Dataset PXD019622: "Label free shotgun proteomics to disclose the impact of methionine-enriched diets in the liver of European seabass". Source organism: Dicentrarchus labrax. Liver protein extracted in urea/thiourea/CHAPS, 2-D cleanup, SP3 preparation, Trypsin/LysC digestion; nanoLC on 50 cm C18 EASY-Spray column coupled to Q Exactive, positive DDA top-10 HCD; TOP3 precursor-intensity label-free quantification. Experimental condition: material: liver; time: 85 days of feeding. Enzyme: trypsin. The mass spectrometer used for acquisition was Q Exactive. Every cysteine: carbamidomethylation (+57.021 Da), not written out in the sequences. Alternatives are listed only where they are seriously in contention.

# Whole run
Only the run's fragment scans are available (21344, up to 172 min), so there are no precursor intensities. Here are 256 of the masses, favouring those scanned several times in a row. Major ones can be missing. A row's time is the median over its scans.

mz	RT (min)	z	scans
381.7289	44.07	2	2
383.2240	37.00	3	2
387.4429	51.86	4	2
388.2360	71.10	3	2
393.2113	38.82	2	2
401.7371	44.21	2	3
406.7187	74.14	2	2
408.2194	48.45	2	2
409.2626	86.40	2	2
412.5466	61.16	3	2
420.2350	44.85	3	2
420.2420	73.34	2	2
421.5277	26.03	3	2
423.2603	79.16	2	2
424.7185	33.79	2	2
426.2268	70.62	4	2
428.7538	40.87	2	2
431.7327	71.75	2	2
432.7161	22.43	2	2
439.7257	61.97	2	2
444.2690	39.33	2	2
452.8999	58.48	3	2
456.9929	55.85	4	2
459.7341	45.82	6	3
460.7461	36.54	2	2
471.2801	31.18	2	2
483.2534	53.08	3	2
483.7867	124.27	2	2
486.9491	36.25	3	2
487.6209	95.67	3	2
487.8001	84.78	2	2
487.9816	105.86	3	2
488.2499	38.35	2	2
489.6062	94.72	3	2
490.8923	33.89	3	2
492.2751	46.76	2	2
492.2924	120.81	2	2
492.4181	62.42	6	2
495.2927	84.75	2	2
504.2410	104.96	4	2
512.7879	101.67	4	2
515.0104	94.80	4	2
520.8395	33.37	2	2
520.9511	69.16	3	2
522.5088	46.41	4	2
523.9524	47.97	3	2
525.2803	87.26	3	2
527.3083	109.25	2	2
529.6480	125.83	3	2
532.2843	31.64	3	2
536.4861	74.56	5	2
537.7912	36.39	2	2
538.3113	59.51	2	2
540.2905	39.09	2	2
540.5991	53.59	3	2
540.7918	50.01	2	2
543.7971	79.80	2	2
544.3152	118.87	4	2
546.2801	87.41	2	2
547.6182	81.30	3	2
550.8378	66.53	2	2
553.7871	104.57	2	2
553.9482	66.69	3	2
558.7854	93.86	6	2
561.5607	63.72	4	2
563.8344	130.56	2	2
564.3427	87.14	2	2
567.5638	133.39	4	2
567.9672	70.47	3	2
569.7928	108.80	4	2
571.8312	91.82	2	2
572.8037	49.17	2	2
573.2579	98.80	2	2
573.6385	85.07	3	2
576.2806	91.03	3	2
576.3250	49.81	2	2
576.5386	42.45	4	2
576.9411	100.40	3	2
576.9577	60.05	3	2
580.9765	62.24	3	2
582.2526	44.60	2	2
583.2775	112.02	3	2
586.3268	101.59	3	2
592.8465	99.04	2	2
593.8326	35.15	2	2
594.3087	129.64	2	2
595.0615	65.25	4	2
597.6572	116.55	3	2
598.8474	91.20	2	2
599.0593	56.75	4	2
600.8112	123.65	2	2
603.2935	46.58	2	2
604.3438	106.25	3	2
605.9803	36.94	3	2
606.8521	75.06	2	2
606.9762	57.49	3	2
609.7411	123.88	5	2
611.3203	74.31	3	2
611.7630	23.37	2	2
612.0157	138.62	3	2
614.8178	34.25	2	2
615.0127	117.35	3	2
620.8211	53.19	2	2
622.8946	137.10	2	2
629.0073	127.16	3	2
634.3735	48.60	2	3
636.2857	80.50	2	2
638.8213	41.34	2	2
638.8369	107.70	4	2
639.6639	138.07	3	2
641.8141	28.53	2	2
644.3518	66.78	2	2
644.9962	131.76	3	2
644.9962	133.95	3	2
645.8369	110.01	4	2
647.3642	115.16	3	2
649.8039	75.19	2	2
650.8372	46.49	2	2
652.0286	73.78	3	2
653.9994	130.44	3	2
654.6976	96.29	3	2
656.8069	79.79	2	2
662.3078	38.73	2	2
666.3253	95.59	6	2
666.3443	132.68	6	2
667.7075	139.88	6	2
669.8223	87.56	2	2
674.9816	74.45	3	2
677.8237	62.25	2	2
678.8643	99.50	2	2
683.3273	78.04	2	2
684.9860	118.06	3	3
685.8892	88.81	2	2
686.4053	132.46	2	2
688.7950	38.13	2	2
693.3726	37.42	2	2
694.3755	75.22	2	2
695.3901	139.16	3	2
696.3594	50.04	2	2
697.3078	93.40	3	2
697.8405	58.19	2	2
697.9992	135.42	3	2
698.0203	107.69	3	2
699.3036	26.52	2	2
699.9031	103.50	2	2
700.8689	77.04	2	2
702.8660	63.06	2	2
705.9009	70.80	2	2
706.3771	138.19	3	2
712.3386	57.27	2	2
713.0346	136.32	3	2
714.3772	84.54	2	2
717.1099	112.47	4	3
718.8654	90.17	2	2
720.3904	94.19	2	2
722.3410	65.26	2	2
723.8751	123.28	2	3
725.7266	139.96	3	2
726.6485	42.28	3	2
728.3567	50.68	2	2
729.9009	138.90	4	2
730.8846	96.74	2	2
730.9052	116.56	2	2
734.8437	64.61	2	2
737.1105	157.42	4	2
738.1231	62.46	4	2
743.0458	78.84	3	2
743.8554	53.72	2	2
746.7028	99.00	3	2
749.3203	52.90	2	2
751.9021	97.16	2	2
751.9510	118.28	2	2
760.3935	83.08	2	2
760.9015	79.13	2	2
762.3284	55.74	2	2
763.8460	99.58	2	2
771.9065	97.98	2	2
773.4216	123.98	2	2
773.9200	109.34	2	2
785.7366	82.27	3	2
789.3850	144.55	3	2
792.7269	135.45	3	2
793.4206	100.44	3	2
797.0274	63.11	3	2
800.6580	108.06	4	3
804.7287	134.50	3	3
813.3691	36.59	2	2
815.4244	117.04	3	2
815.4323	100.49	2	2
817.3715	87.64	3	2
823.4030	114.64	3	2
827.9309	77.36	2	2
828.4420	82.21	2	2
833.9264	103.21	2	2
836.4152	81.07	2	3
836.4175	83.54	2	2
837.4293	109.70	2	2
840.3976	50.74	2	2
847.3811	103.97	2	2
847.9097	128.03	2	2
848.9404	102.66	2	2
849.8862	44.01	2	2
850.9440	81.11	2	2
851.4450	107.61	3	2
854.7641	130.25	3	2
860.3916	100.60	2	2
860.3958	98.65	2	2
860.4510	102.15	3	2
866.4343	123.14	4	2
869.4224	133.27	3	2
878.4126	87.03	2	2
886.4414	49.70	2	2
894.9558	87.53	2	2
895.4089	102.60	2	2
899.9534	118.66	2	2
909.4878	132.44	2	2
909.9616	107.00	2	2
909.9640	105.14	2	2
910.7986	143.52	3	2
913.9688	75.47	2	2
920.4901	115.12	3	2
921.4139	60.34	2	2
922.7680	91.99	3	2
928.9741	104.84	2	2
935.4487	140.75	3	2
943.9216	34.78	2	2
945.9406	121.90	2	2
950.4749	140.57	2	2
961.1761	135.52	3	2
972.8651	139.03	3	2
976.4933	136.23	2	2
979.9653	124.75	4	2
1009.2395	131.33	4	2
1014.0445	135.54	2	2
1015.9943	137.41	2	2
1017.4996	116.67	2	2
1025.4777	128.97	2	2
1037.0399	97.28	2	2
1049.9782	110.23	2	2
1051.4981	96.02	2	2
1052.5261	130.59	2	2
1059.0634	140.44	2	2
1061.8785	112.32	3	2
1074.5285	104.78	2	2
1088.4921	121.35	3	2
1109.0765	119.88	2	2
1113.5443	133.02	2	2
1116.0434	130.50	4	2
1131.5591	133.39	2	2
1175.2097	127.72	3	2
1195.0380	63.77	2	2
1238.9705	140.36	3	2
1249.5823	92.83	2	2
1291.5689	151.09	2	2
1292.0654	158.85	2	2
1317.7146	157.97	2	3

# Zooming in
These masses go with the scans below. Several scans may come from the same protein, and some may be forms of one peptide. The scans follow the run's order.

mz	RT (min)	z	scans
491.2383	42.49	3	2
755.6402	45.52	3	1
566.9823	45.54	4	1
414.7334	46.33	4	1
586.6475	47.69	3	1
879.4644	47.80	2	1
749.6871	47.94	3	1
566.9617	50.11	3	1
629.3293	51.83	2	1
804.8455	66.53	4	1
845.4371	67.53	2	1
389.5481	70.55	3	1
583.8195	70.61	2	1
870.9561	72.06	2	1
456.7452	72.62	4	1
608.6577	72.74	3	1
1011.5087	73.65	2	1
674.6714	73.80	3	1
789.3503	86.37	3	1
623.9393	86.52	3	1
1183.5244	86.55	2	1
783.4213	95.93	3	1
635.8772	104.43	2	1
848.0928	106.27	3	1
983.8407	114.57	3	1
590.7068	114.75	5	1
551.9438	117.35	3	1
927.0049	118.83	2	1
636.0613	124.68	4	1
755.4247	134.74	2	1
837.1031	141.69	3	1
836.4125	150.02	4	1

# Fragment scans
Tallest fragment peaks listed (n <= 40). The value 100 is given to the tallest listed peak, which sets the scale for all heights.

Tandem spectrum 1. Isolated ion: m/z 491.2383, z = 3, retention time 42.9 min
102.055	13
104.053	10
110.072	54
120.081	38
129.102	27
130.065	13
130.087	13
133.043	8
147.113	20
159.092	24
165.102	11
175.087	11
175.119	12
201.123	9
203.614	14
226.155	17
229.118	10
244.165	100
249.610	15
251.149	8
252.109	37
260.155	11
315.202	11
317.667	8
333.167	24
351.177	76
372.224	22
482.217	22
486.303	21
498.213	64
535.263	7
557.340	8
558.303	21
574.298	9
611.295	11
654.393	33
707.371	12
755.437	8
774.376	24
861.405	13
Assignments: y1 +K (147.113), y2 +P (244.165), y3 +A (315.202), y4 +G (372.224), y5 +W (558.303), y7 +SE (774.376), y8 +S (861.405), b2 +HN (252.109), b3 +V (351.177), b4 +M(ox) (498.213), b4++ (249.610), b5 +I (611.295), y1-H2O (129.102), y1-NH3 (130.087), y2-H2O (226.155), b3-H2O (333.167), int IS (201.123), Imm-E (102.055), Imm-M (104.053), Imm-H (110.072), Imm-W (159.092)
Match: HNVM(ox)ISSEWGAPK - firm, 99%

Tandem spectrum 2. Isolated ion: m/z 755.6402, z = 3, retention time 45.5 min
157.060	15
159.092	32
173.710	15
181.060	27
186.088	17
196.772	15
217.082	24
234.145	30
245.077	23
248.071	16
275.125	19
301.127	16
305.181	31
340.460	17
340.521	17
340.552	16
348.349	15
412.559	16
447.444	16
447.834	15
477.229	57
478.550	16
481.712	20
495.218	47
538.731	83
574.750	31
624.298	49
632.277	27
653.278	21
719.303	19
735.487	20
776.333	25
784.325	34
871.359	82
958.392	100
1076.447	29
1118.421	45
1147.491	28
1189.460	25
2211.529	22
Assignments: y2 +SK (234.145), y3 +A (305.181), y5 +GD (477.229), y6 +F (624.298), y7 +C (784.325), y8 +S (871.359), y9 +S (958.392), y10 +C (1118.421), y11 +A (1189.460), b2 +DE (245.077), b4 +LH (495.218), b5 +H (632.277), b6 +S (719.303), b7 +G (776.333), b8++ +W (481.712), b9 +N (1076.447), b9++ (538.731), b10 +A (1147.491), a2 (217.082), int NA (186.088), int CS (248.071), int HH (275.125), int WN (301.127), Imm-W (159.092)
Match: DELHHSGWNACSSCFGDASK - firm, 99%

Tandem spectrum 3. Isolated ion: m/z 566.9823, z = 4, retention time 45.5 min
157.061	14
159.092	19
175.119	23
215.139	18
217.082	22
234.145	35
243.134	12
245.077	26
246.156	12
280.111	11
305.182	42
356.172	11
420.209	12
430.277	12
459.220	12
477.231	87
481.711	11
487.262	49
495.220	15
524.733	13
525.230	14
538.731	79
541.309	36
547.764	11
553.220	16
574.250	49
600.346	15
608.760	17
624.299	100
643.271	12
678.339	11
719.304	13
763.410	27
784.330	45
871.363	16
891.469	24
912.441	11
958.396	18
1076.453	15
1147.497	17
Same neutral mass as scan 2, at another charge and at about the same time. Recurring here: that scan's b10, y2, y3, y5, y6, y7, y8 and y9.
Assignments: y2 +SK (234.145), y3 +A (305.182), y4 +D (420.209), y5 +G (477.231), y6 +F (624.299), y7 +C (784.330), y8 +S (871.363), y9 +S (958.396), b2 +DE (245.077), b4 +LH (495.220), b6 +HS (719.304), b8++ +GW (481.711), b9 +N (1076.453), b9++ (538.731), b10 +A (1147.497), b10++ (574.250), y5-H2O (459.220), a2 (217.082), int EL-CO (215.139), int EL (243.134), Imm-W (159.092)
Match: DELHHSGWNACSSCFGDASK - firm, 99%

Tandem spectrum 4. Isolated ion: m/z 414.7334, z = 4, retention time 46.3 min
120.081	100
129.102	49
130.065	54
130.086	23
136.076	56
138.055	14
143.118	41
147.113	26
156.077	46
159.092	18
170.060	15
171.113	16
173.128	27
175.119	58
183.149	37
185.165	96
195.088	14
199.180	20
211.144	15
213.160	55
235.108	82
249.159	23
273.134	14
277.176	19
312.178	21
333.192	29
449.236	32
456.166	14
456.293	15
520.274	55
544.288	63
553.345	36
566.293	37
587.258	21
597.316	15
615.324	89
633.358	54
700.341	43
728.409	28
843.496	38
Assignments: y1 +R (175.119), y2 +H (312.178), y3 +H (449.236), y4 +A (520.274), y5 +L (633.358), y7 +PI (843.496), y12++ (728.409), b6 (700.341), a2 (173.128), Imm-Y (136.076)
Match: LSAQHYLPILAHHR - firm, 99%

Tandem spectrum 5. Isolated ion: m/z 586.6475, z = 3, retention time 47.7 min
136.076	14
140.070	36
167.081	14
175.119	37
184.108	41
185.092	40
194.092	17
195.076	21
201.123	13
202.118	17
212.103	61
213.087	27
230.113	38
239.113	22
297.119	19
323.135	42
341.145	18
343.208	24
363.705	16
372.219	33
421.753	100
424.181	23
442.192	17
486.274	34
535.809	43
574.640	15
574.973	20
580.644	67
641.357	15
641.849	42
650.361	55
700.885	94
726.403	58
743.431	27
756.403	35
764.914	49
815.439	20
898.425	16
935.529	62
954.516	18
Assignments: y1 +R (175.119), y3 +PA (343.208), y6 +PFR (743.431), y6++ (372.219), y7++ +V (421.753), y8++ +E (486.274), y9++ +V (535.809), y11++ +QT (650.361), y12++ +T (700.885), y13++ +Q (764.914), y14++ +T (815.439), b2 +QT (230.113), y6-NH3 (726.403), y6-NH3++ (363.705), y8-NH3 (954.516), y11-H2O++ (641.357), y11-NH3++ (641.849), y13-NH3++ (756.403), b2-H2O (212.103), b2-NH3 (213.087), b3-NH3 (341.145), b4-NH3 (442.192), b8-H2O (898.425), a2 (202.118), precursor-H2O+++ (580.644), int TV (201.123)
Match: QTQTQTVEVPFRPAR - firm, 99%

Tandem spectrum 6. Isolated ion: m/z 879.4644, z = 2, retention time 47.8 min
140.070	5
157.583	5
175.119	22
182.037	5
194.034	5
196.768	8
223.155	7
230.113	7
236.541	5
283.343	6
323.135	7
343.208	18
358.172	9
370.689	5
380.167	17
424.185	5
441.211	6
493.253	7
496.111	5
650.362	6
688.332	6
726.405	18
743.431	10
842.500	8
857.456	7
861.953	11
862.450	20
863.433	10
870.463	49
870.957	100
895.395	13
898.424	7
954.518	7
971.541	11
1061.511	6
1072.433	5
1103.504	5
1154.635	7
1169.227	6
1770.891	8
Same neutral mass as scan 5, at another charge and at about the same time. Recurring here: that scan's b2, y1, y3, y6 and y11++.
Assignments: y1 +R (175.119), y3 +PA (343.208), y6 +PFR (743.431), y7 +V (842.500), y8 +E (971.541), y11++ +QTV (650.362), b2 +QT (230.113), b3 +Q (358.172), b6 +TQT (688.332), y6-NH3 (726.405), y8-NH3 (954.518), y10-NH3 (1154.635), b4-H2O (441.211), b8-H2O (898.424), precursor-H2O++ (870.463), precursor-NH3++ (870.957)
Match: QTQTQTVEVPFRPAR - firm, 99%

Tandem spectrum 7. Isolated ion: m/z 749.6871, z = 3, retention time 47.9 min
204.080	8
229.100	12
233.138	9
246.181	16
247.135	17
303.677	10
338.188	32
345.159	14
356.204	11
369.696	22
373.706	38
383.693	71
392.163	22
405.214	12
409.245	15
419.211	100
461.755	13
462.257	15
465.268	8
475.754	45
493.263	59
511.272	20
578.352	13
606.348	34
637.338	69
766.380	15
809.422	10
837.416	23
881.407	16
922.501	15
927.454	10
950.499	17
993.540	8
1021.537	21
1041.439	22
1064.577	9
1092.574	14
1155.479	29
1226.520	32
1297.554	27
Assignments: y2 +VK (246.181), y3 +Y (409.245), y5 +PM (637.338), y7 +DE (881.407), y8 +C (1041.439), y9 +N (1155.479), y10 +A (1226.520), y11 +A (1297.554), b3 +RQA (356.204), b4 +H (493.263), b4++ (247.135), b5 +L (606.348), b5++ (303.677), b6 +C (766.380), b6++ (383.693), b7 +A (837.416), b7++ (419.211), b8 +L (950.499), b8++ (475.754), b9 +A (1021.537), b9++ (511.272), b10 +A (1092.574), a4 (465.268), a5 (578.352), a7 (809.422), a8 (922.501), a9 (993.540), a10 (1064.577), int PM (229.100), int LCA (345.159), int PMY (392.163)
Match: RQAHLCALAANCDEPMYVK - firm, 99%

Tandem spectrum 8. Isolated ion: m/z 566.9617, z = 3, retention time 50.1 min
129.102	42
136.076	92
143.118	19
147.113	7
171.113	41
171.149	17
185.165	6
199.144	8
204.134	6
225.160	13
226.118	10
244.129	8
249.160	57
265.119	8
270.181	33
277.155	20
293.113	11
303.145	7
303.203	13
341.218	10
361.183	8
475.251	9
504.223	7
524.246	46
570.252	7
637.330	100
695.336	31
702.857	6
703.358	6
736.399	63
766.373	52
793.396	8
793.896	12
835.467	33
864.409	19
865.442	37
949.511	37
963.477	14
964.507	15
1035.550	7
Assignments: y3 +RGE (361.183), y4 +Y (524.246), y5 +I (637.330), y6 +V (736.399), y7 +V (835.467), y8 +N (949.511), y13++ (793.396), b2 +IY (277.155), b7 (864.409), b8 +V (963.477), y12-H2O++ (702.857), y12-NH3++ (703.358), a2 (249.160), int VV-CO (171.149), int VV (199.144), int DK (244.129), int YE-CO (265.119), int YE (293.113), Imm-Y (136.076), y13++ M+1 (793.896)
Match: IYETDKNVVIYRGE - firm, 99%

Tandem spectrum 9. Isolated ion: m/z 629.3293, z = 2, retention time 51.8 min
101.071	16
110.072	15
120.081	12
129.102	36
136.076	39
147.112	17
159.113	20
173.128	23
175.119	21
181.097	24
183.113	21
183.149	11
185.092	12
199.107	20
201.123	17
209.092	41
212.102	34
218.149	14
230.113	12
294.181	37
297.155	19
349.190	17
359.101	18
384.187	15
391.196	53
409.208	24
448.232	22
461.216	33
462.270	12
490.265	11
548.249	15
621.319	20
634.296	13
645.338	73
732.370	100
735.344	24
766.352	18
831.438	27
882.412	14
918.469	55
Assignments: y1 +K (147.112), y2 +A (218.149), y3 +M (349.190), y6 +PAQ (645.338), y7 +S (732.370), y8 +V (831.438), y9 +S (918.469), y1-H2O (129.102), y2-NH3 (201.123), b2-H2O (209.092), b4-H2O (409.208), a2 (199.107), int PAQ (297.155), int SPAQ (384.187), Imm-Q (101.071)
Match: EPISVSPAQMAK - firm, 99%

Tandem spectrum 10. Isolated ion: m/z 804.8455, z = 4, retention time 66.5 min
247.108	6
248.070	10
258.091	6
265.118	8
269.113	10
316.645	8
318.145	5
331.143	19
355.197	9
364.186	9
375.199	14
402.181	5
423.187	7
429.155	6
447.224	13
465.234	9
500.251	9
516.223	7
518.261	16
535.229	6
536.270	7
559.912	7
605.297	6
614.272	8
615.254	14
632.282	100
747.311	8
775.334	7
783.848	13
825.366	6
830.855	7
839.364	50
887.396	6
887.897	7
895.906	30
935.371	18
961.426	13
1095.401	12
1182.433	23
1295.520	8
Assignments: y4 (375.199), y5 +C (535.229), y6 +P (632.282), y6++ (316.645), y7 +D (747.311), y9 +MG (935.371), y10 +C (1095.401), y11 +S (1182.433), y12 +I (1295.520), b3 +CGL (331.143), b4 +A (402.181), b5 +N (516.223), b15++ (775.334), b16++ +Q (839.364), b16+++ (559.912), b17++ +I (895.906), b18++ +M (961.426), y6-NH3 (615.254), b16-NH3++ (830.855), b17-NH3++ (887.396), int SC (248.070), int PC (258.091), int PCGN (429.155), b17-NH3++ M+1 (887.897)
Match: CGLANPHTSHCLGSGQIMISCMGDPCGNGK - good, 90%

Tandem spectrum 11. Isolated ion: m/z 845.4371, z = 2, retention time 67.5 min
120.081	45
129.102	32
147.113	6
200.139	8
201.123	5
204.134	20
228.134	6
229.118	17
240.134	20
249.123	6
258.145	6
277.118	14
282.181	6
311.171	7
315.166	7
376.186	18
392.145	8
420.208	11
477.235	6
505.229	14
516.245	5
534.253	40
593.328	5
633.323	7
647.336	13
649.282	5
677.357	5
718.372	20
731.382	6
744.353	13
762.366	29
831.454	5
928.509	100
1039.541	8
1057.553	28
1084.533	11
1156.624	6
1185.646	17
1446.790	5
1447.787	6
Assignments: y1 +K (147.113), y2 +G (204.134), y4 +SE (420.208), y5 +N (534.253), y6 +I (647.336), y7 +A (718.372), y8 +I (831.454), y9 +P (928.509), y10 +E (1057.553), y11 +K (1185.646), y11++ (593.328), y13++ +FE (731.382), b2 +ID (229.118), b3 +F (376.186), b4 +E (505.229), b5 +K (633.323), b6 +E (762.366), b10 (1156.624), y1-H2O (129.102), y3-H2O (315.166), y5-H2O (516.245), y10-H2O (1039.541), b6-H2O (744.353), a2 (201.123), a4 (477.235), int IN-CO (200.139), int IN (228.134), int EK-H2O (240.134), int FE-CO (249.123), int EK (258.145), int FE (277.118), int PIA (282.181), int DFE (392.145), Imm-F (120.081)
Match: IDFEKEPIAINSEGK - firm, 99%

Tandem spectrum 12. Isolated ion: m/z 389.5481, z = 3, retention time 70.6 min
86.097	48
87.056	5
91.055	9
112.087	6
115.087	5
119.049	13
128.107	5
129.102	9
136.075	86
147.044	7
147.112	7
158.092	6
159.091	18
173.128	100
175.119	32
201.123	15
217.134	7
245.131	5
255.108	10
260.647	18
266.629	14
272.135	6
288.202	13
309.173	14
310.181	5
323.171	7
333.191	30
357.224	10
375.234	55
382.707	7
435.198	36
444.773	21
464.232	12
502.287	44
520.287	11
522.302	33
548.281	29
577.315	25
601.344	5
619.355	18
Assignments: y1 +R (175.119), y2 +I (288.202), y3 +S (375.234), y4 +F (522.302), y5 +P (619.355), y5++ (310.181), y7++ +RL (444.773), y8++ +D (502.287), b3 +YDR (435.198), b4 +L (548.281), b5++ +P (323.171), y1-NH3 (158.092), y3-H2O (357.224), y5-H2O (601.344), a4 (520.287), int SI-CO (173.128), int SI (201.123), int DR (272.135), Imm-L/I (86.097), Imm-R-NH3 (112.087), Imm-Y (136.075)
Match: YDRLPFSIR - firm, 99%

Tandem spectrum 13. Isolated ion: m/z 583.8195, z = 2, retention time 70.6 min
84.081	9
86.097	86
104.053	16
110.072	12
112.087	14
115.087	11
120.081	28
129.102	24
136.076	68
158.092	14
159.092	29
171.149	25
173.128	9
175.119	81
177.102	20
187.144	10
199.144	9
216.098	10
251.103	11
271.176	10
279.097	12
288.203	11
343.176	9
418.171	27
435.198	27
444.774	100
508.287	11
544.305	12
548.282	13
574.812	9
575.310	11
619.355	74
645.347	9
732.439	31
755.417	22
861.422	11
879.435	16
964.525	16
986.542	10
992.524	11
The same neutral mass as scan 12, in a different charge state and at about the same time. Shared peaks include scan 12's b3, b4, y1, y2, y5 and y7++.
Assignments: y1 +R (175.119), y2 +I (288.203), y5 +PFS (619.355), y6 +L (732.439), y7++ +R (444.774), b2 +YD (279.097), b3 +R (435.198), b4 +L (548.282), b7 +PFS (879.435), b8 +I (992.524), y1-NH3 (158.092), y2-NH3 (271.176), y8-NH3 (986.542), b3-NH3 (418.171), b7-H2O (861.422), a2 (251.103), a8 (964.525), precursor-H2O++ (574.812), precursor-NH3++ (575.310), Imm-L/I (86.097), Imm-R-NH3 (112.087), Imm-F (120.081), Imm-Y (136.076)
Match: YDRLPFSIR - firm, 99%

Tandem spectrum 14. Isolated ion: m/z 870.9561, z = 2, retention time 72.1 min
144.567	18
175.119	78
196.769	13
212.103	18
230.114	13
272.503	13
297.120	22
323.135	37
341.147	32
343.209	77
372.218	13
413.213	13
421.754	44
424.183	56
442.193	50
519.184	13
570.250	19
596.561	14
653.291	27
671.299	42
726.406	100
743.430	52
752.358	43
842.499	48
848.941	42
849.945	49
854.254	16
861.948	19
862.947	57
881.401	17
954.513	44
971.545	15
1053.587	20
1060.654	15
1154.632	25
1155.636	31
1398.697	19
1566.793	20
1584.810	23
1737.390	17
Compared with scan 6, this peptide measures about 17.02 Da lighter. The peaks in common include that scan's y1, y3, y6, y7 and y8. Shifted by that mass: that scan's b3 to 341.147, b6 to 671.299.
Assignments: y1 +R (175.119), y3 +PA (343.209), y6 +PFR (743.430), y7 +V (842.499), y7++ (421.754), y8 +E (971.545), b3 +(pyro)-QTQ (341.147), b4 +T (442.193), b5 +Q (570.250), b6 +T (671.299), b12 (1398.697), b14 +PA (1566.793), y6-NH3 (726.406), y8-NH3 (954.513), y9-NH3 (1053.587), y10-NH3 (1154.632), b3-H2O (323.135), b4-H2O (424.183), b6-H2O (653.291), b7-H2O (752.358), b8-H2O (881.401), precursor-H2O++ (861.948), int TQ-H2O (212.103), int TQ (230.114), y10-NH3 M+1 (1155.636)
Match: (pyro)-QTQTQTVEVPFRPAR - firm, 99%

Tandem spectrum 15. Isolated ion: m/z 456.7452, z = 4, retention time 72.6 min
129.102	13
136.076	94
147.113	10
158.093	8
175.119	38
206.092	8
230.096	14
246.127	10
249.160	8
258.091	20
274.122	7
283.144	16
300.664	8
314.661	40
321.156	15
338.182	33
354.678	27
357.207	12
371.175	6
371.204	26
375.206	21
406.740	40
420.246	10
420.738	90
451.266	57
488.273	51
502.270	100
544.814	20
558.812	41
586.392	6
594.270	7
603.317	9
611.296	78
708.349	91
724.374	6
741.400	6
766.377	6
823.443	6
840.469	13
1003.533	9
Assignments: y1 +R (175.119), y2 +Y (338.182), y3 +I (451.266), y4 +C (611.296), y5 +P (708.349), y5++ (354.678), b5++ (314.661), b6 +I (741.400), b6++ (371.204), b7 +V (840.469), b7++ (420.738), b8 +Y (1003.533), b8++ (502.270), b9++ +L (558.812), y1-NH3 (158.093), y2-NH3 (321.156), y4-NH3 (594.270), b6-NH3 (724.374), b7-NH3 (823.443), int PC-CO (230.096), int CI-CO (246.127), int PC (258.091), int CI (274.122), int LPC (371.175), Imm-Y (136.076)
Match: GRREEIVYLPCIYR - firm, 99%

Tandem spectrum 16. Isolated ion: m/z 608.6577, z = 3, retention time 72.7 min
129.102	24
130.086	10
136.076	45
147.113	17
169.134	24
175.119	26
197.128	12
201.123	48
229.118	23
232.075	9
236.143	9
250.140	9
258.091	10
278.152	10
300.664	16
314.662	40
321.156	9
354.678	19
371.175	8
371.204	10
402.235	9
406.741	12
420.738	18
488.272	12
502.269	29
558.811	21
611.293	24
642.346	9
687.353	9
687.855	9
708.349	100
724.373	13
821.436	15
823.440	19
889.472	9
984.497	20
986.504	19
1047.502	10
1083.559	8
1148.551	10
Same neutral mass as scan 15, at another charge and at about the same time. Shared peaks include that scan's b6++, b7++, b8++, b9++, y1, y4, y5 and y5++.
Assignments: y1 +R (175.119), y4 +CIY (611.293), y5 +P (708.349), y5++ (354.678), y6 +L (821.436), y7 +Y (984.497), y8 +V (1083.559), b4++ (250.140), b5++ +E (314.662), b6++ +I (371.204), b7++ +V (420.738), b8++ +Y (502.269), b9++ +L (558.811), b11++ +PC (687.353), y2-NH3 (321.156), b6-NH3 (724.373), b7-NH3 (823.440), b8-NH3 (986.504), int PC (258.091), int LPC (371.175), Imm-Y (136.076), b11++ M+1 (687.855)
Match: GRREEIVYLPCIYR - firm, 99%

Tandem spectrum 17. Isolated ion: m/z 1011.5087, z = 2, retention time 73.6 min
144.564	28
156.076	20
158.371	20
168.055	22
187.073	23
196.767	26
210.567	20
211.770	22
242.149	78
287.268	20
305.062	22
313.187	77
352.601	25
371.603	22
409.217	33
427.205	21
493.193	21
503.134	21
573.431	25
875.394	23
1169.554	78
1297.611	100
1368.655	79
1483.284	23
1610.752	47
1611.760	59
Assignments: y3 +SFR (409.217), y10 (1169.554), y12 +GA (1297.611), y13 +A (1368.655), y15 +NQ (1610.752), b2 +LQ (242.149), b3 +A (313.187), y15 M+1 (1611.760)
Match: LQAVNQAGAGPYSEQVSFR - good, 90%

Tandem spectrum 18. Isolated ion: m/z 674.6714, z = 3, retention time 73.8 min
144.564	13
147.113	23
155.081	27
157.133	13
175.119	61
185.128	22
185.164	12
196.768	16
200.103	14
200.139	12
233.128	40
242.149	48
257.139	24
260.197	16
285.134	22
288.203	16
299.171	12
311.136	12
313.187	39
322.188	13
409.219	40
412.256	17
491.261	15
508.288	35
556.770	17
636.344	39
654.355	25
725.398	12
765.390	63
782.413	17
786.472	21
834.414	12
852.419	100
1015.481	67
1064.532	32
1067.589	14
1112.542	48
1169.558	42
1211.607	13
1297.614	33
Same neutral mass as scan 17, in a different charge state and at about the same time. Shared peaks include that scan's b2, b3, y3, y10 and y12.
Assignments: y1 +R (175.119), y2 +F (322.188), y3 +S (409.219), y4 +V (508.288), y5 +Q (636.344), y6 +E (765.390), y7 +S (852.419), y8 +Y (1015.481), y9 +P (1112.542), y9++ (556.770), y10 +G (1169.558), y12 +GA (1297.614), b2 +LQ (242.149), b3 +A (313.187), b4 +V (412.256), b6 +NQ (654.355), b7 +A (725.398), b8 +G (782.413), y4-NH3 (491.261), y7-H2O (834.414), int GP (155.081), int QA (200.103), int QAV (299.171)
Match: LQAVNQAGAGPYSEQVSFR - firm, 99%

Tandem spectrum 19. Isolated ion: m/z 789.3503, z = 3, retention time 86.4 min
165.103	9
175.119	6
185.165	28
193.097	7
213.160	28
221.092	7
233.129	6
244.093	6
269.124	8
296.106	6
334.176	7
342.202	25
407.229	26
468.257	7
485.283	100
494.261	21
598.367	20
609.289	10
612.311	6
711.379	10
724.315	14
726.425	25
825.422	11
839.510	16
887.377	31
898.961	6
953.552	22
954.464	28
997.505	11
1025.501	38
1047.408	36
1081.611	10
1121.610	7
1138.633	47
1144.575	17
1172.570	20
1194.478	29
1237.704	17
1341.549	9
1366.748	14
Assignments: y3 +PYK (407.229), y4 +S (494.261), y5 +D (609.289), y6 +D (724.315), y7 +Y (887.377), y8 +C (1047.408), y9 +F (1194.478), y10 +F (1341.549), b5 (612.311), b6 +V (711.379), b8 +GG (825.422), b9 +E (954.464), b10 +A (1025.501), b11 +F (1172.570), b2-NH3 (269.124), a10 (997.505), a11 (1144.575), int GGE (244.093)
Match: ERPQTVGGEAFFCYDDSPYK - firm, 99%
Probably mixed in: IVEVGQNLQIPGGVR (2+), giving y1 (175.119), b2 (213.160), b3 (342.202), y5 (485.283), y6 (598.367), y7 (726.425), y8 (839.510), y9 (953.552), y10 (1081.611), y11 (1138.633), y12 (1237.704), y13 (1366.748)

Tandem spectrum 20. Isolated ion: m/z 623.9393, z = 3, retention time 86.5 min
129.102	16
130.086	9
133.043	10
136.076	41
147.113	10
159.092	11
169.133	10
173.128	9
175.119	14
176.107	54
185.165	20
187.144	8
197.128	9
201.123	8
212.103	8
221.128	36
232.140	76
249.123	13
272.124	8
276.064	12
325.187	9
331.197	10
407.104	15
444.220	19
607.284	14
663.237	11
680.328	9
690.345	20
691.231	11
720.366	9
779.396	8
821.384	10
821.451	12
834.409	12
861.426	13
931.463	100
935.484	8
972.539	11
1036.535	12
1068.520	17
Assignments: y1 +R (175.119), y2 +G (232.140), y4 +PD (444.220), y5 +Y (607.284), y6 +I (720.366), y7 +N (834.409), y8 +P (931.463), y9 +H (1068.520), b2 +FT (249.123), a2 (221.128), int PN (212.103), int CD (276.064), int PNI (325.187), int CDM (407.104), Imm-C(cam) (133.043), Imm-Y (136.076)
Match: FTCDMFHPNIYPDGR - firm, 99%

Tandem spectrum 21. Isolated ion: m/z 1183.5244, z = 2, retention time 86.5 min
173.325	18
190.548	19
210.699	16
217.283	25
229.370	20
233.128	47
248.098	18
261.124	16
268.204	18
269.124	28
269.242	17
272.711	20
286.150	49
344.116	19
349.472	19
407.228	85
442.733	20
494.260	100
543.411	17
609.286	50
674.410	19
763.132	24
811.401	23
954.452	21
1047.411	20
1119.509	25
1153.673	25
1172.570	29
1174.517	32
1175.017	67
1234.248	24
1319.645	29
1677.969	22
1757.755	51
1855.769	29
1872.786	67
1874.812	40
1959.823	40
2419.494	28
Same neutral mass as scan 19, in a different charge state and at about the same time. Shared peaks include scan 19's b9, b11, y3, y4, y5 and y8.
Assignments: y3 +PYK (407.228), y4 +S (494.260), y5 +D (609.286), y8 +CYD (1047.411), y16 (1855.769), b2 +ER (286.150), b9 (954.452), b11 +AF (1172.570), b12 +F (1319.645), b15 +CYD (1757.755), b16 +D (1872.786), b17 +S (1959.823), b2-NH3 (269.124), precursor-H2O++ (1174.517), precursor-NH3++ (1175.017), int PY-CO (233.128), int PY (261.124)
Match: ERPQTVGGEAFFCYDDSPYK - good, 90%

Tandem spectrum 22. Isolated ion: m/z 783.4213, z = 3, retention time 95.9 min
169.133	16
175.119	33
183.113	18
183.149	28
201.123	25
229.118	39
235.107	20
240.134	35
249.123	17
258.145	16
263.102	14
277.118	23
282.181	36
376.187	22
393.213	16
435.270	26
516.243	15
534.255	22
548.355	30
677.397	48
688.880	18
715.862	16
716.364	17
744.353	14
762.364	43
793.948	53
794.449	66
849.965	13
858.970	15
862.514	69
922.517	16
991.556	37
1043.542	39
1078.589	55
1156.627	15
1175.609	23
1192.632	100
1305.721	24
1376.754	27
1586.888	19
Relative to scan 11, the neutral mass is about 658.38 Da heavier. The peaks in common include that scan's b2, b3, b6 and b10. Moved by the same mass: that scan's y2 to 862.514 (y7 here), y4 to 1078.589 (y9 here), y5 to 1192.632 (y10 here), y6 to 1305.721 (y11 here), y7 to 1376.754 (y12 here).
Assignments: y1 +R (175.119), y3 +FL (435.270), y4 +I (548.355), y5 +E (677.397), y7 +GK (862.514), y8 +E (991.556), y9 +S (1078.589), y10 +N (1192.632), y11 +I (1305.721), y12 +A (1376.754), y12++ (688.880), y14 +PI (1586.888), y14++ (793.948), y16++ +KE (922.517), b2 +ID (229.118), b3 +F (376.187), b6 +EKE (762.364), b9 +PIA (1043.542), b10 +I (1156.627), y10-NH3 (1175.609), b6-H2O (744.353), a2 (201.123), int DF-CO (235.107), int EK-H2O (240.134), int FE-CO (249.123), int EK (258.145), int DF (263.102), int FE (277.118), int PIA (282.181), int FEKE (534.255), y14++ M+1 (794.449)
Match: IDFEKEPIAINSEGKEIFLR - firm, 99%

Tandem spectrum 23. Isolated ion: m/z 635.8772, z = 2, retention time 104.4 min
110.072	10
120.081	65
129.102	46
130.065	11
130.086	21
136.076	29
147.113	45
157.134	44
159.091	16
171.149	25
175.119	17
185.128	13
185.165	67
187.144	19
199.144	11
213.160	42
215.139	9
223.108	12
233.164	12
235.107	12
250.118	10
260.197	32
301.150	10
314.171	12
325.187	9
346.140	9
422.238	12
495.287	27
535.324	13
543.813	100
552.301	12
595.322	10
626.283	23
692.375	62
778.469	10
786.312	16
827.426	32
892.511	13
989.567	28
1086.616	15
Assignments: y1 +K (147.113), y2 +I (260.197), y4 +YE (552.301), y6 +LL (778.469), y7 +N (892.511), y8 +P (989.567), y8++ (495.287), y9 +P (1086.616), y9++ (543.813), b2 +AL (185.128), y1-H2O (129.102), y1-NH3 (130.086), a2 (157.134), int PNL (325.187), int LPPN (422.238), int PPNLL (535.324), Imm-Y (136.076)
Match: ALPPNLLYEIK - firm, 99%

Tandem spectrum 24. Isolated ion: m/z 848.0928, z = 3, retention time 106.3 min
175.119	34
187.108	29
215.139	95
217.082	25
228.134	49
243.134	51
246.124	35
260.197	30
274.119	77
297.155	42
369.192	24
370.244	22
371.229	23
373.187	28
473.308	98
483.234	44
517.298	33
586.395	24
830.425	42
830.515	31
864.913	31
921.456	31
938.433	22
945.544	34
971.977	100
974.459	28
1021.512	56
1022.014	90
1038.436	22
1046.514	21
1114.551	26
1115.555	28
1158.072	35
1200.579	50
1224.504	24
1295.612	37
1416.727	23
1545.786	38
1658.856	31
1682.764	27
Assignments: y2 +LK (260.197), y4 +EQ (517.298), y7 +PSE (830.425), y11 (1200.579), y15++ (864.913), y16++ +L (921.456), y17++ +T (971.977), y18++ +V (1021.512), y19++ +W (1114.551), y20++ +S (1158.072), b3 +AGV (228.134), y3-H2O (370.244), y3-NH3 (371.229), b4-H2O (297.155), b5-H2O (483.234), int VSW (373.187), y18++ M+1 (1022.014)
Match: AGVSWVTLEWGRPEGSPSEEQLK - good, 90%

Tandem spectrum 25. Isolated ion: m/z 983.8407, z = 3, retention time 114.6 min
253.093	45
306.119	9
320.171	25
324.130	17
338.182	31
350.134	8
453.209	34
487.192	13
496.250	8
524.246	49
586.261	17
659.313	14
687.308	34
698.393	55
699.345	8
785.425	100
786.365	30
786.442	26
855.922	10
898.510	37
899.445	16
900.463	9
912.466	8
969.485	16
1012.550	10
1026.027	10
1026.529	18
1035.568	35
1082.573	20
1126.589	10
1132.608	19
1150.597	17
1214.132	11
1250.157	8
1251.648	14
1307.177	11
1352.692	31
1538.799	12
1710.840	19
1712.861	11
Assignments: y7 (698.393), y8 +S (785.425), y9 +I (898.510), y10 +H (1035.568), y11 +D (1150.597), y12 +T (1251.648), y13 +T (1352.692), y15 +SV (1538.799), y17 +GD (1710.840), y17++ (855.922), y18++ +L (912.466), y19++ +N (969.485), y20++ +L (1026.027), y21++ +L (1082.573), b3 +SIH (338.182), b4 +D (453.209), b5 +A (524.246), b6 +Y (687.308), b9 +VLL (1012.550), b10 +N (1126.589), b17++ (900.463), b3-H2O (320.171), a5 (496.250), a6 (659.313), int HD (253.093), int HDA (324.130), int DAY (350.134), int HDAY (487.192), y20++ M+1 (1026.529)
Match: SIHDAYVLLNLGDSVTTDHISPAGNIAR - firm, 99%

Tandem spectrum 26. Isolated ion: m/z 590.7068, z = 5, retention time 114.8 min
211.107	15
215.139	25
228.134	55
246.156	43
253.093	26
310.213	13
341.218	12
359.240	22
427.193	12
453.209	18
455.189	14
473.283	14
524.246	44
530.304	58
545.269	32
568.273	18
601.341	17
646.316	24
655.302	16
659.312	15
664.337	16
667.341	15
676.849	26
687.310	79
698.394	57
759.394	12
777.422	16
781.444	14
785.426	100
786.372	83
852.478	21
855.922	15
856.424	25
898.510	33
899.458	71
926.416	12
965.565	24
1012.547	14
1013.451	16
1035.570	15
The same neutral mass as scan 25, in a different charge state and at about the same time. Shared peaks include scan 25's b5, b6, b9, y7, y8, y9, y10 and y17++.
Assignments: y2 +AR (246.156), y3 +I (359.240), y4 +N (473.283), y5 +G (530.304), y6 +A (601.341), y7 +P (698.394), y8 +S (785.426), y9 +I (898.510), y10 +H (1035.570), y13++ +TTD (676.849), y17++ (855.922), b4 (453.209), b5 +A (524.246), b6 +Y (687.310), b7 +V (786.372), b8 +L (899.458), b9 +L (1012.547), a6 (659.312), int LN (228.134), int HD (253.093), int LLN (341.218), int TTDH (455.189), y17++ M+1 (856.424)
Match: SIHDAYVLLNLGDSVTTDHISPAGNIAR - firm, 99%

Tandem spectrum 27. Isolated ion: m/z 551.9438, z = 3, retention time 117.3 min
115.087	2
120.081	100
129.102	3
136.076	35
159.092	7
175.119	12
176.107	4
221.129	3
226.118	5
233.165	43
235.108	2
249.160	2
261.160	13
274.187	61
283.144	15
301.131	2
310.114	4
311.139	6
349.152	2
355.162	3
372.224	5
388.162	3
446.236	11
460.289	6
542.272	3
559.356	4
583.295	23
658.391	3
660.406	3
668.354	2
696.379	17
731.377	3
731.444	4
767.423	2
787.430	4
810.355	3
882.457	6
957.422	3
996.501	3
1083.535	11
Assignments: y1 +R (175.119), y2 +V (274.187), y4 +GD (446.236), y5 +H (583.295), y6 +L (696.379), y7 +W (882.457), y8 +N (996.501), y9 +S (1083.535), y9++ (542.272), b2 +FL (261.160), y5-H2O++ (283.144), a2 (233.165), int FS (235.108), int NW (301.131), int HGD (310.114), int YF (311.139), int FSN (349.152), int SNW (388.162), Imm-F (120.081), Imm-Y (136.076), Imm-W (159.092)
Match: FLYFSNWLHGDVR - firm, 99%

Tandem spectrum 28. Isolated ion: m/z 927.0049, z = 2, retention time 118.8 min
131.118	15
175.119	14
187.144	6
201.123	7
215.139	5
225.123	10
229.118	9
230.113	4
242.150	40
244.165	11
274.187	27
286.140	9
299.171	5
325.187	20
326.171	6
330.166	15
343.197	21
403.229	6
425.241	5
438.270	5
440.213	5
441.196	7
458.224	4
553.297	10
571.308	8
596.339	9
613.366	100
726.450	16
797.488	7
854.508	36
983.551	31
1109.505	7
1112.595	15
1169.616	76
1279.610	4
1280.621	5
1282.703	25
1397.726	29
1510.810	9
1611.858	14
Assignments: y1 +R (175.119), y2 +V (274.187), y3 +E (403.229), y5 +PL (613.366), y6 +I (726.450), y7 +A (797.488), y8 +G (854.508), y9 +E (983.551), y10 +E (1112.595), y11 +G (1169.616), y12 +L (1282.703), y13 +D (1397.726), y14 +L (1510.810), y15 +T (1611.858), b2 +LQ (242.150), b3 +T (343.197), b5 +LD (571.308), y5-NH3 (596.339), b2-NH3 (225.123), b3-H2O (325.187), b3-NH3 (326.171), b4-H2O (438.270), b5-H2O (553.297), int TL-CO (187.144), int LD-CO (201.123), int TL (215.139), int LD (229.118), int QT (230.113), int DLG (286.140), int TLD (330.166), int QTLD (458.224)
Match: LQTLDLGEEGAIPLEVR - firm, 99%

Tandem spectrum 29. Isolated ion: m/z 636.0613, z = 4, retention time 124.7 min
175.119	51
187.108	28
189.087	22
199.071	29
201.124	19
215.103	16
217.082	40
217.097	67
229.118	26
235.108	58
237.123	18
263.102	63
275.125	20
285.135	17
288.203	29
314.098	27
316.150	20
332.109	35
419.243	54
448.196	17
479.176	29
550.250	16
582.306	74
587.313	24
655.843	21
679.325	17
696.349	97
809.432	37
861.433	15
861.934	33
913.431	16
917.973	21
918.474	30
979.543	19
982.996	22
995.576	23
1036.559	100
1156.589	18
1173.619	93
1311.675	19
Assignments: y1 +R (175.119), y2 +I (288.203), y3 +M (419.243), y4 +Y (582.306), y5 +N (696.349), y6 +L (809.432), y8 +GI (979.543), y9 +G (1036.559), y10 +H (1173.619), y10++ (587.313), y11++ +H (655.843), y14++ +TYF (861.433), y15++ +L (917.973), b2 +FD (263.102), b4 +TD (479.176), y5-NH3 (679.325), y10-NH3 (1156.589), a2 (235.108), int DV-CO (187.108), int DT-CO (189.087), int DT-H2O (199.071), int VE-CO (201.124), int DV (215.103), int DT (217.082), int VE (229.118), int HH (275.125), int FH (285.135), int DTD-H2O (314.098), int TDV (316.150), int DTD (332.109), int YFH (448.196), y15++ M+1 (918.474)
Match: FDTDVELTYFHHGGILNYMIR - firm, 99%

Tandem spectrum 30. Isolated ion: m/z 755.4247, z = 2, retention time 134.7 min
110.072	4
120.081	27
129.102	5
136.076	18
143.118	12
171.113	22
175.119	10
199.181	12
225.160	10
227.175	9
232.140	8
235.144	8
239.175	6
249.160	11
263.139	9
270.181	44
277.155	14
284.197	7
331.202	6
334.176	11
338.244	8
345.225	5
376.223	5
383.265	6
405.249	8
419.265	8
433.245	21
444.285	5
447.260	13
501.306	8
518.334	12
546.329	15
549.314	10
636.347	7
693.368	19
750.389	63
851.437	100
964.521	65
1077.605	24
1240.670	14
Assignments: y1 +R (175.119), y2 +G (232.140), y3 +L (345.225), y5 +GF (549.314), y6 +S (636.347), y7 +G (693.368), y8 +G (750.389), y9 +T (851.437), y10 +I (964.521), y11 +L (1077.605), y12 +Y (1240.670), b2 +GL (171.113), b3 +V (270.181), b4 +Y (433.245), b5 +L (546.329), a2 (143.118), a4 (405.249), a5 (518.334), int LI-CO (199.181), int LI (227.175), int VY-CO (235.144), int YL-CO (249.160), int VY (263.139), int YL (277.155), int LVY (376.223), Imm-F (120.081), Imm-Y (136.076)
Match: GLVYLITGGSGFLGR - firm, 99%

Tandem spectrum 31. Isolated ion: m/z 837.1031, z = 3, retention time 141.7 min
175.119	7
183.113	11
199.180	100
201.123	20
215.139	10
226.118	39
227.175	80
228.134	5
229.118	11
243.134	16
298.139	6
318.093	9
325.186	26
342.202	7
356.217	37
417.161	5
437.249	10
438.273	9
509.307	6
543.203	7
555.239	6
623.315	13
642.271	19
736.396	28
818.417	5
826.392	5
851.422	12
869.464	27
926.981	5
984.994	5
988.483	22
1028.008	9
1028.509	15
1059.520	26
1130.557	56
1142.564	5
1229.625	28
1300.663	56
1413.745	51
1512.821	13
Assignments: y1 +R (175.119), y3 +YV (437.249), y5 +GE (623.315), y6 +I (736.396), y7 +D (851.422), y8 +H (988.483), y9 +A (1059.520), y10 +A (1130.557), y11 +V (1229.625), y12 +A (1300.663), y13 +I (1413.745), y14 +V (1512.821), y16++ +PQ (869.464), y17++ +D (926.981), y19++ +SD (1028.008), b2 +LL (227.175), b3 +E (356.217), b20-NH3++ (1028.509), a2 (199.180), int EV-CO (201.123), int LE-CO (215.139), int PQ (226.118), int QV (228.134), int EV (229.118), int LE (243.134), int SDD (318.093), int PQV (325.186), int LEV (342.202), int VSDD (417.161), int PQVI (438.273), int PQVIA (509.307)
Match: LLEVSDDPQVIAVAAHDIGEYVR - firm, 99%

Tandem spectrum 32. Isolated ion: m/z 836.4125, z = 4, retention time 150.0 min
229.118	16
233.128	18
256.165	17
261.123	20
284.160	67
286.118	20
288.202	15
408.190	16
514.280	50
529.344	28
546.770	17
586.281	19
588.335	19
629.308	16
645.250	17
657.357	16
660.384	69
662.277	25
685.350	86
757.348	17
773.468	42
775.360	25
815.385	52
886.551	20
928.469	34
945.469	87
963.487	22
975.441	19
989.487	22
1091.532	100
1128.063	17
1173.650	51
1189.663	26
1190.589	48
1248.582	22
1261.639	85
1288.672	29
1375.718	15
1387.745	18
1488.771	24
Assignments: y4 (514.280), y5 +D (629.308), y6 +W (815.385), y7 +I (928.469), y8 +Y (1091.532), y10 +AV (1261.639), y12 +NL (1488.771), y17++ (989.487), b5 (586.281), b6 +V (685.350), b8 +PY (945.469), b9++ +F (546.770), b11-H2O (1248.582), a6 (657.357), int LD (229.118), int PY-CO (233.128), int PY (261.123), int PYF (408.190)
Match: NLDKDVPYFSSVASTTENLAVYIWDHMVK - good, 90%

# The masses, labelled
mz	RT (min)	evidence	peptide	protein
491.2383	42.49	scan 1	HNVM(ox)ISSEWGAPK	selenbp1
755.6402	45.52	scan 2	DELHHSGWNACSSCFGDASK	selenbp1
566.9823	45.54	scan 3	DELHHSGWNACSSCFGDASK	selenbp1
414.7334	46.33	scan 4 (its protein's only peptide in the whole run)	LSAQHYLPILAHHR	lrsam1 (rests on one peptide)
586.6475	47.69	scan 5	QTQTQTVEVPFRPAR	Cytoplasmic aconitate hydratase (A0A8C4E7S4)
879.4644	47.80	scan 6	QTQTQTVEVPFRPAR	Cytoplasmic aconitate hydratase (A0A8C4E7S4)
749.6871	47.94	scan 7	RQAHLCALAANCDEPMYVK	40S ribosomal protein S12 (A0A8C4EGQ0)
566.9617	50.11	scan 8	IYETDKNVVIYRGE	pts
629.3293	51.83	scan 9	EPISVSPAQMAK	cahz
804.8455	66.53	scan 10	CGLANPHTSHCLGSGQIMISCMGDPCGNGK	selenbp1
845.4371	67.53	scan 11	IDFEKEPIAINSEGK	Cytoplasmic aconitate hydratase (A0A8C4E7S4)
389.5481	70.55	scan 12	YDRLPFSIR	Cytoplasmic aconitate hydratase (A0A8C4E7S4)
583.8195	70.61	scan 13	YDRLPFSIR	Cytoplasmic aconitate hydratase (A0A8C4E7S4)
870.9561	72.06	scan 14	(pyro)-QTQTQTVEVPFRPAR	Cytoplasmic aconitate hydratase (A0A8C4E7S4)
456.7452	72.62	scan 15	GRREEIVYLPCIYR	selenbp1
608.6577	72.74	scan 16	GRREEIVYLPCIYR	selenbp1
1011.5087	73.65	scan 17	LQAVNQAGAGPYSEQVSFR	fndc3ba
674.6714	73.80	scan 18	LQAVNQAGAGPYSEQVSFR	fndc3ba
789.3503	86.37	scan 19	ERPQTVGGEAFFCYDDSPYK	hsd3b7
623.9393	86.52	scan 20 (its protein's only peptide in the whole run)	FTCDMFHPNIYPDGR	ube2g2 (rests on one peptide)
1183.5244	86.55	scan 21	ERPQTVGGEAFFCYDDSPYK	hsd3b7
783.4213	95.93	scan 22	IDFEKEPIAINSEGKEIFLR	Cytoplasmic aconitate hydratase (A0A8C4E7S4)
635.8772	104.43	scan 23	ALPPNLLYEIK	pts
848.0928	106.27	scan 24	AGVSWVTLEWGRPEGSPSEEQLK	fndc3ba
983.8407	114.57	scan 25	SIHDAYVLLNLGDSVTTDHISPAGNIAR	Cytoplasmic aconitate hydratase (A0A8C4E7S4)
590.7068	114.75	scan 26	SIHDAYVLLNLGDSVTTDHISPAGNIAR	Cytoplasmic aconitate hydratase (A0A8C4E7S4)
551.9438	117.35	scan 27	FLYFSNWLHGDVR	selenbp1
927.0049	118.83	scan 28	LQTLDLGEEGAIPLEVR	selenbp1
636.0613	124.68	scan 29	FDTDVELTYFHHGGILNYMIR	Cytoplasmic aconitate hydratase (A0A8C4E7S4)
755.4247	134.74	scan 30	GLVYLITGGSGFLGR	hsd3b7
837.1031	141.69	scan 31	LLEVSDDPQVIAVAAHDIGEYVR	atp6v1h
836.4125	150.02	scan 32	NLDKDVPYFSSVASTTENLAVYIWDHMVK	pts

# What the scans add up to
- Scans 1, 2, 3, 10, 15, 16, 27 and 28: 6 peptides of Methanethiol oxidase (selenbp1, A0A8C4DN00). These scans cover residues 36-49, 85-104, 146-175, 211-223, 254-270 and 337-349 of its 488 residues.
- Scans 5, 6, 11, 12, 13, 14, 22, 25, 26 and 29: 6 peptides of Cytoplasmic aconitate hydratase (A0A8C4E7S4). These scans cover residues 36-44, 72-86, 584-603, 677-704 and 881-901 of its 906 residues.
- Scans 8, 23 and 32: 3 peptides of 6-pyruvoyl tetrahydrobiopterin synthase (pts, A0A8P4GUM0). These scans cover residues 95-148 of its 148 residues.
- Scans 17, 18 and 24: 2 peptides of Fibronectin type III domain containing 3Ba (fndc3ba, A0A8C4HPU7). These scans cover residues 490-512 and 840-858 of its 1211 residues.
- Scans 19, 21 and 30: 2 peptides of Hydroxy-delta-5-steroid dehydrogenase, 3 beta- and steroid delta-isomerase (hsd3b7, A0A8C4ES60). These scans cover residues 7-21 and 245-264 of its 366 residues.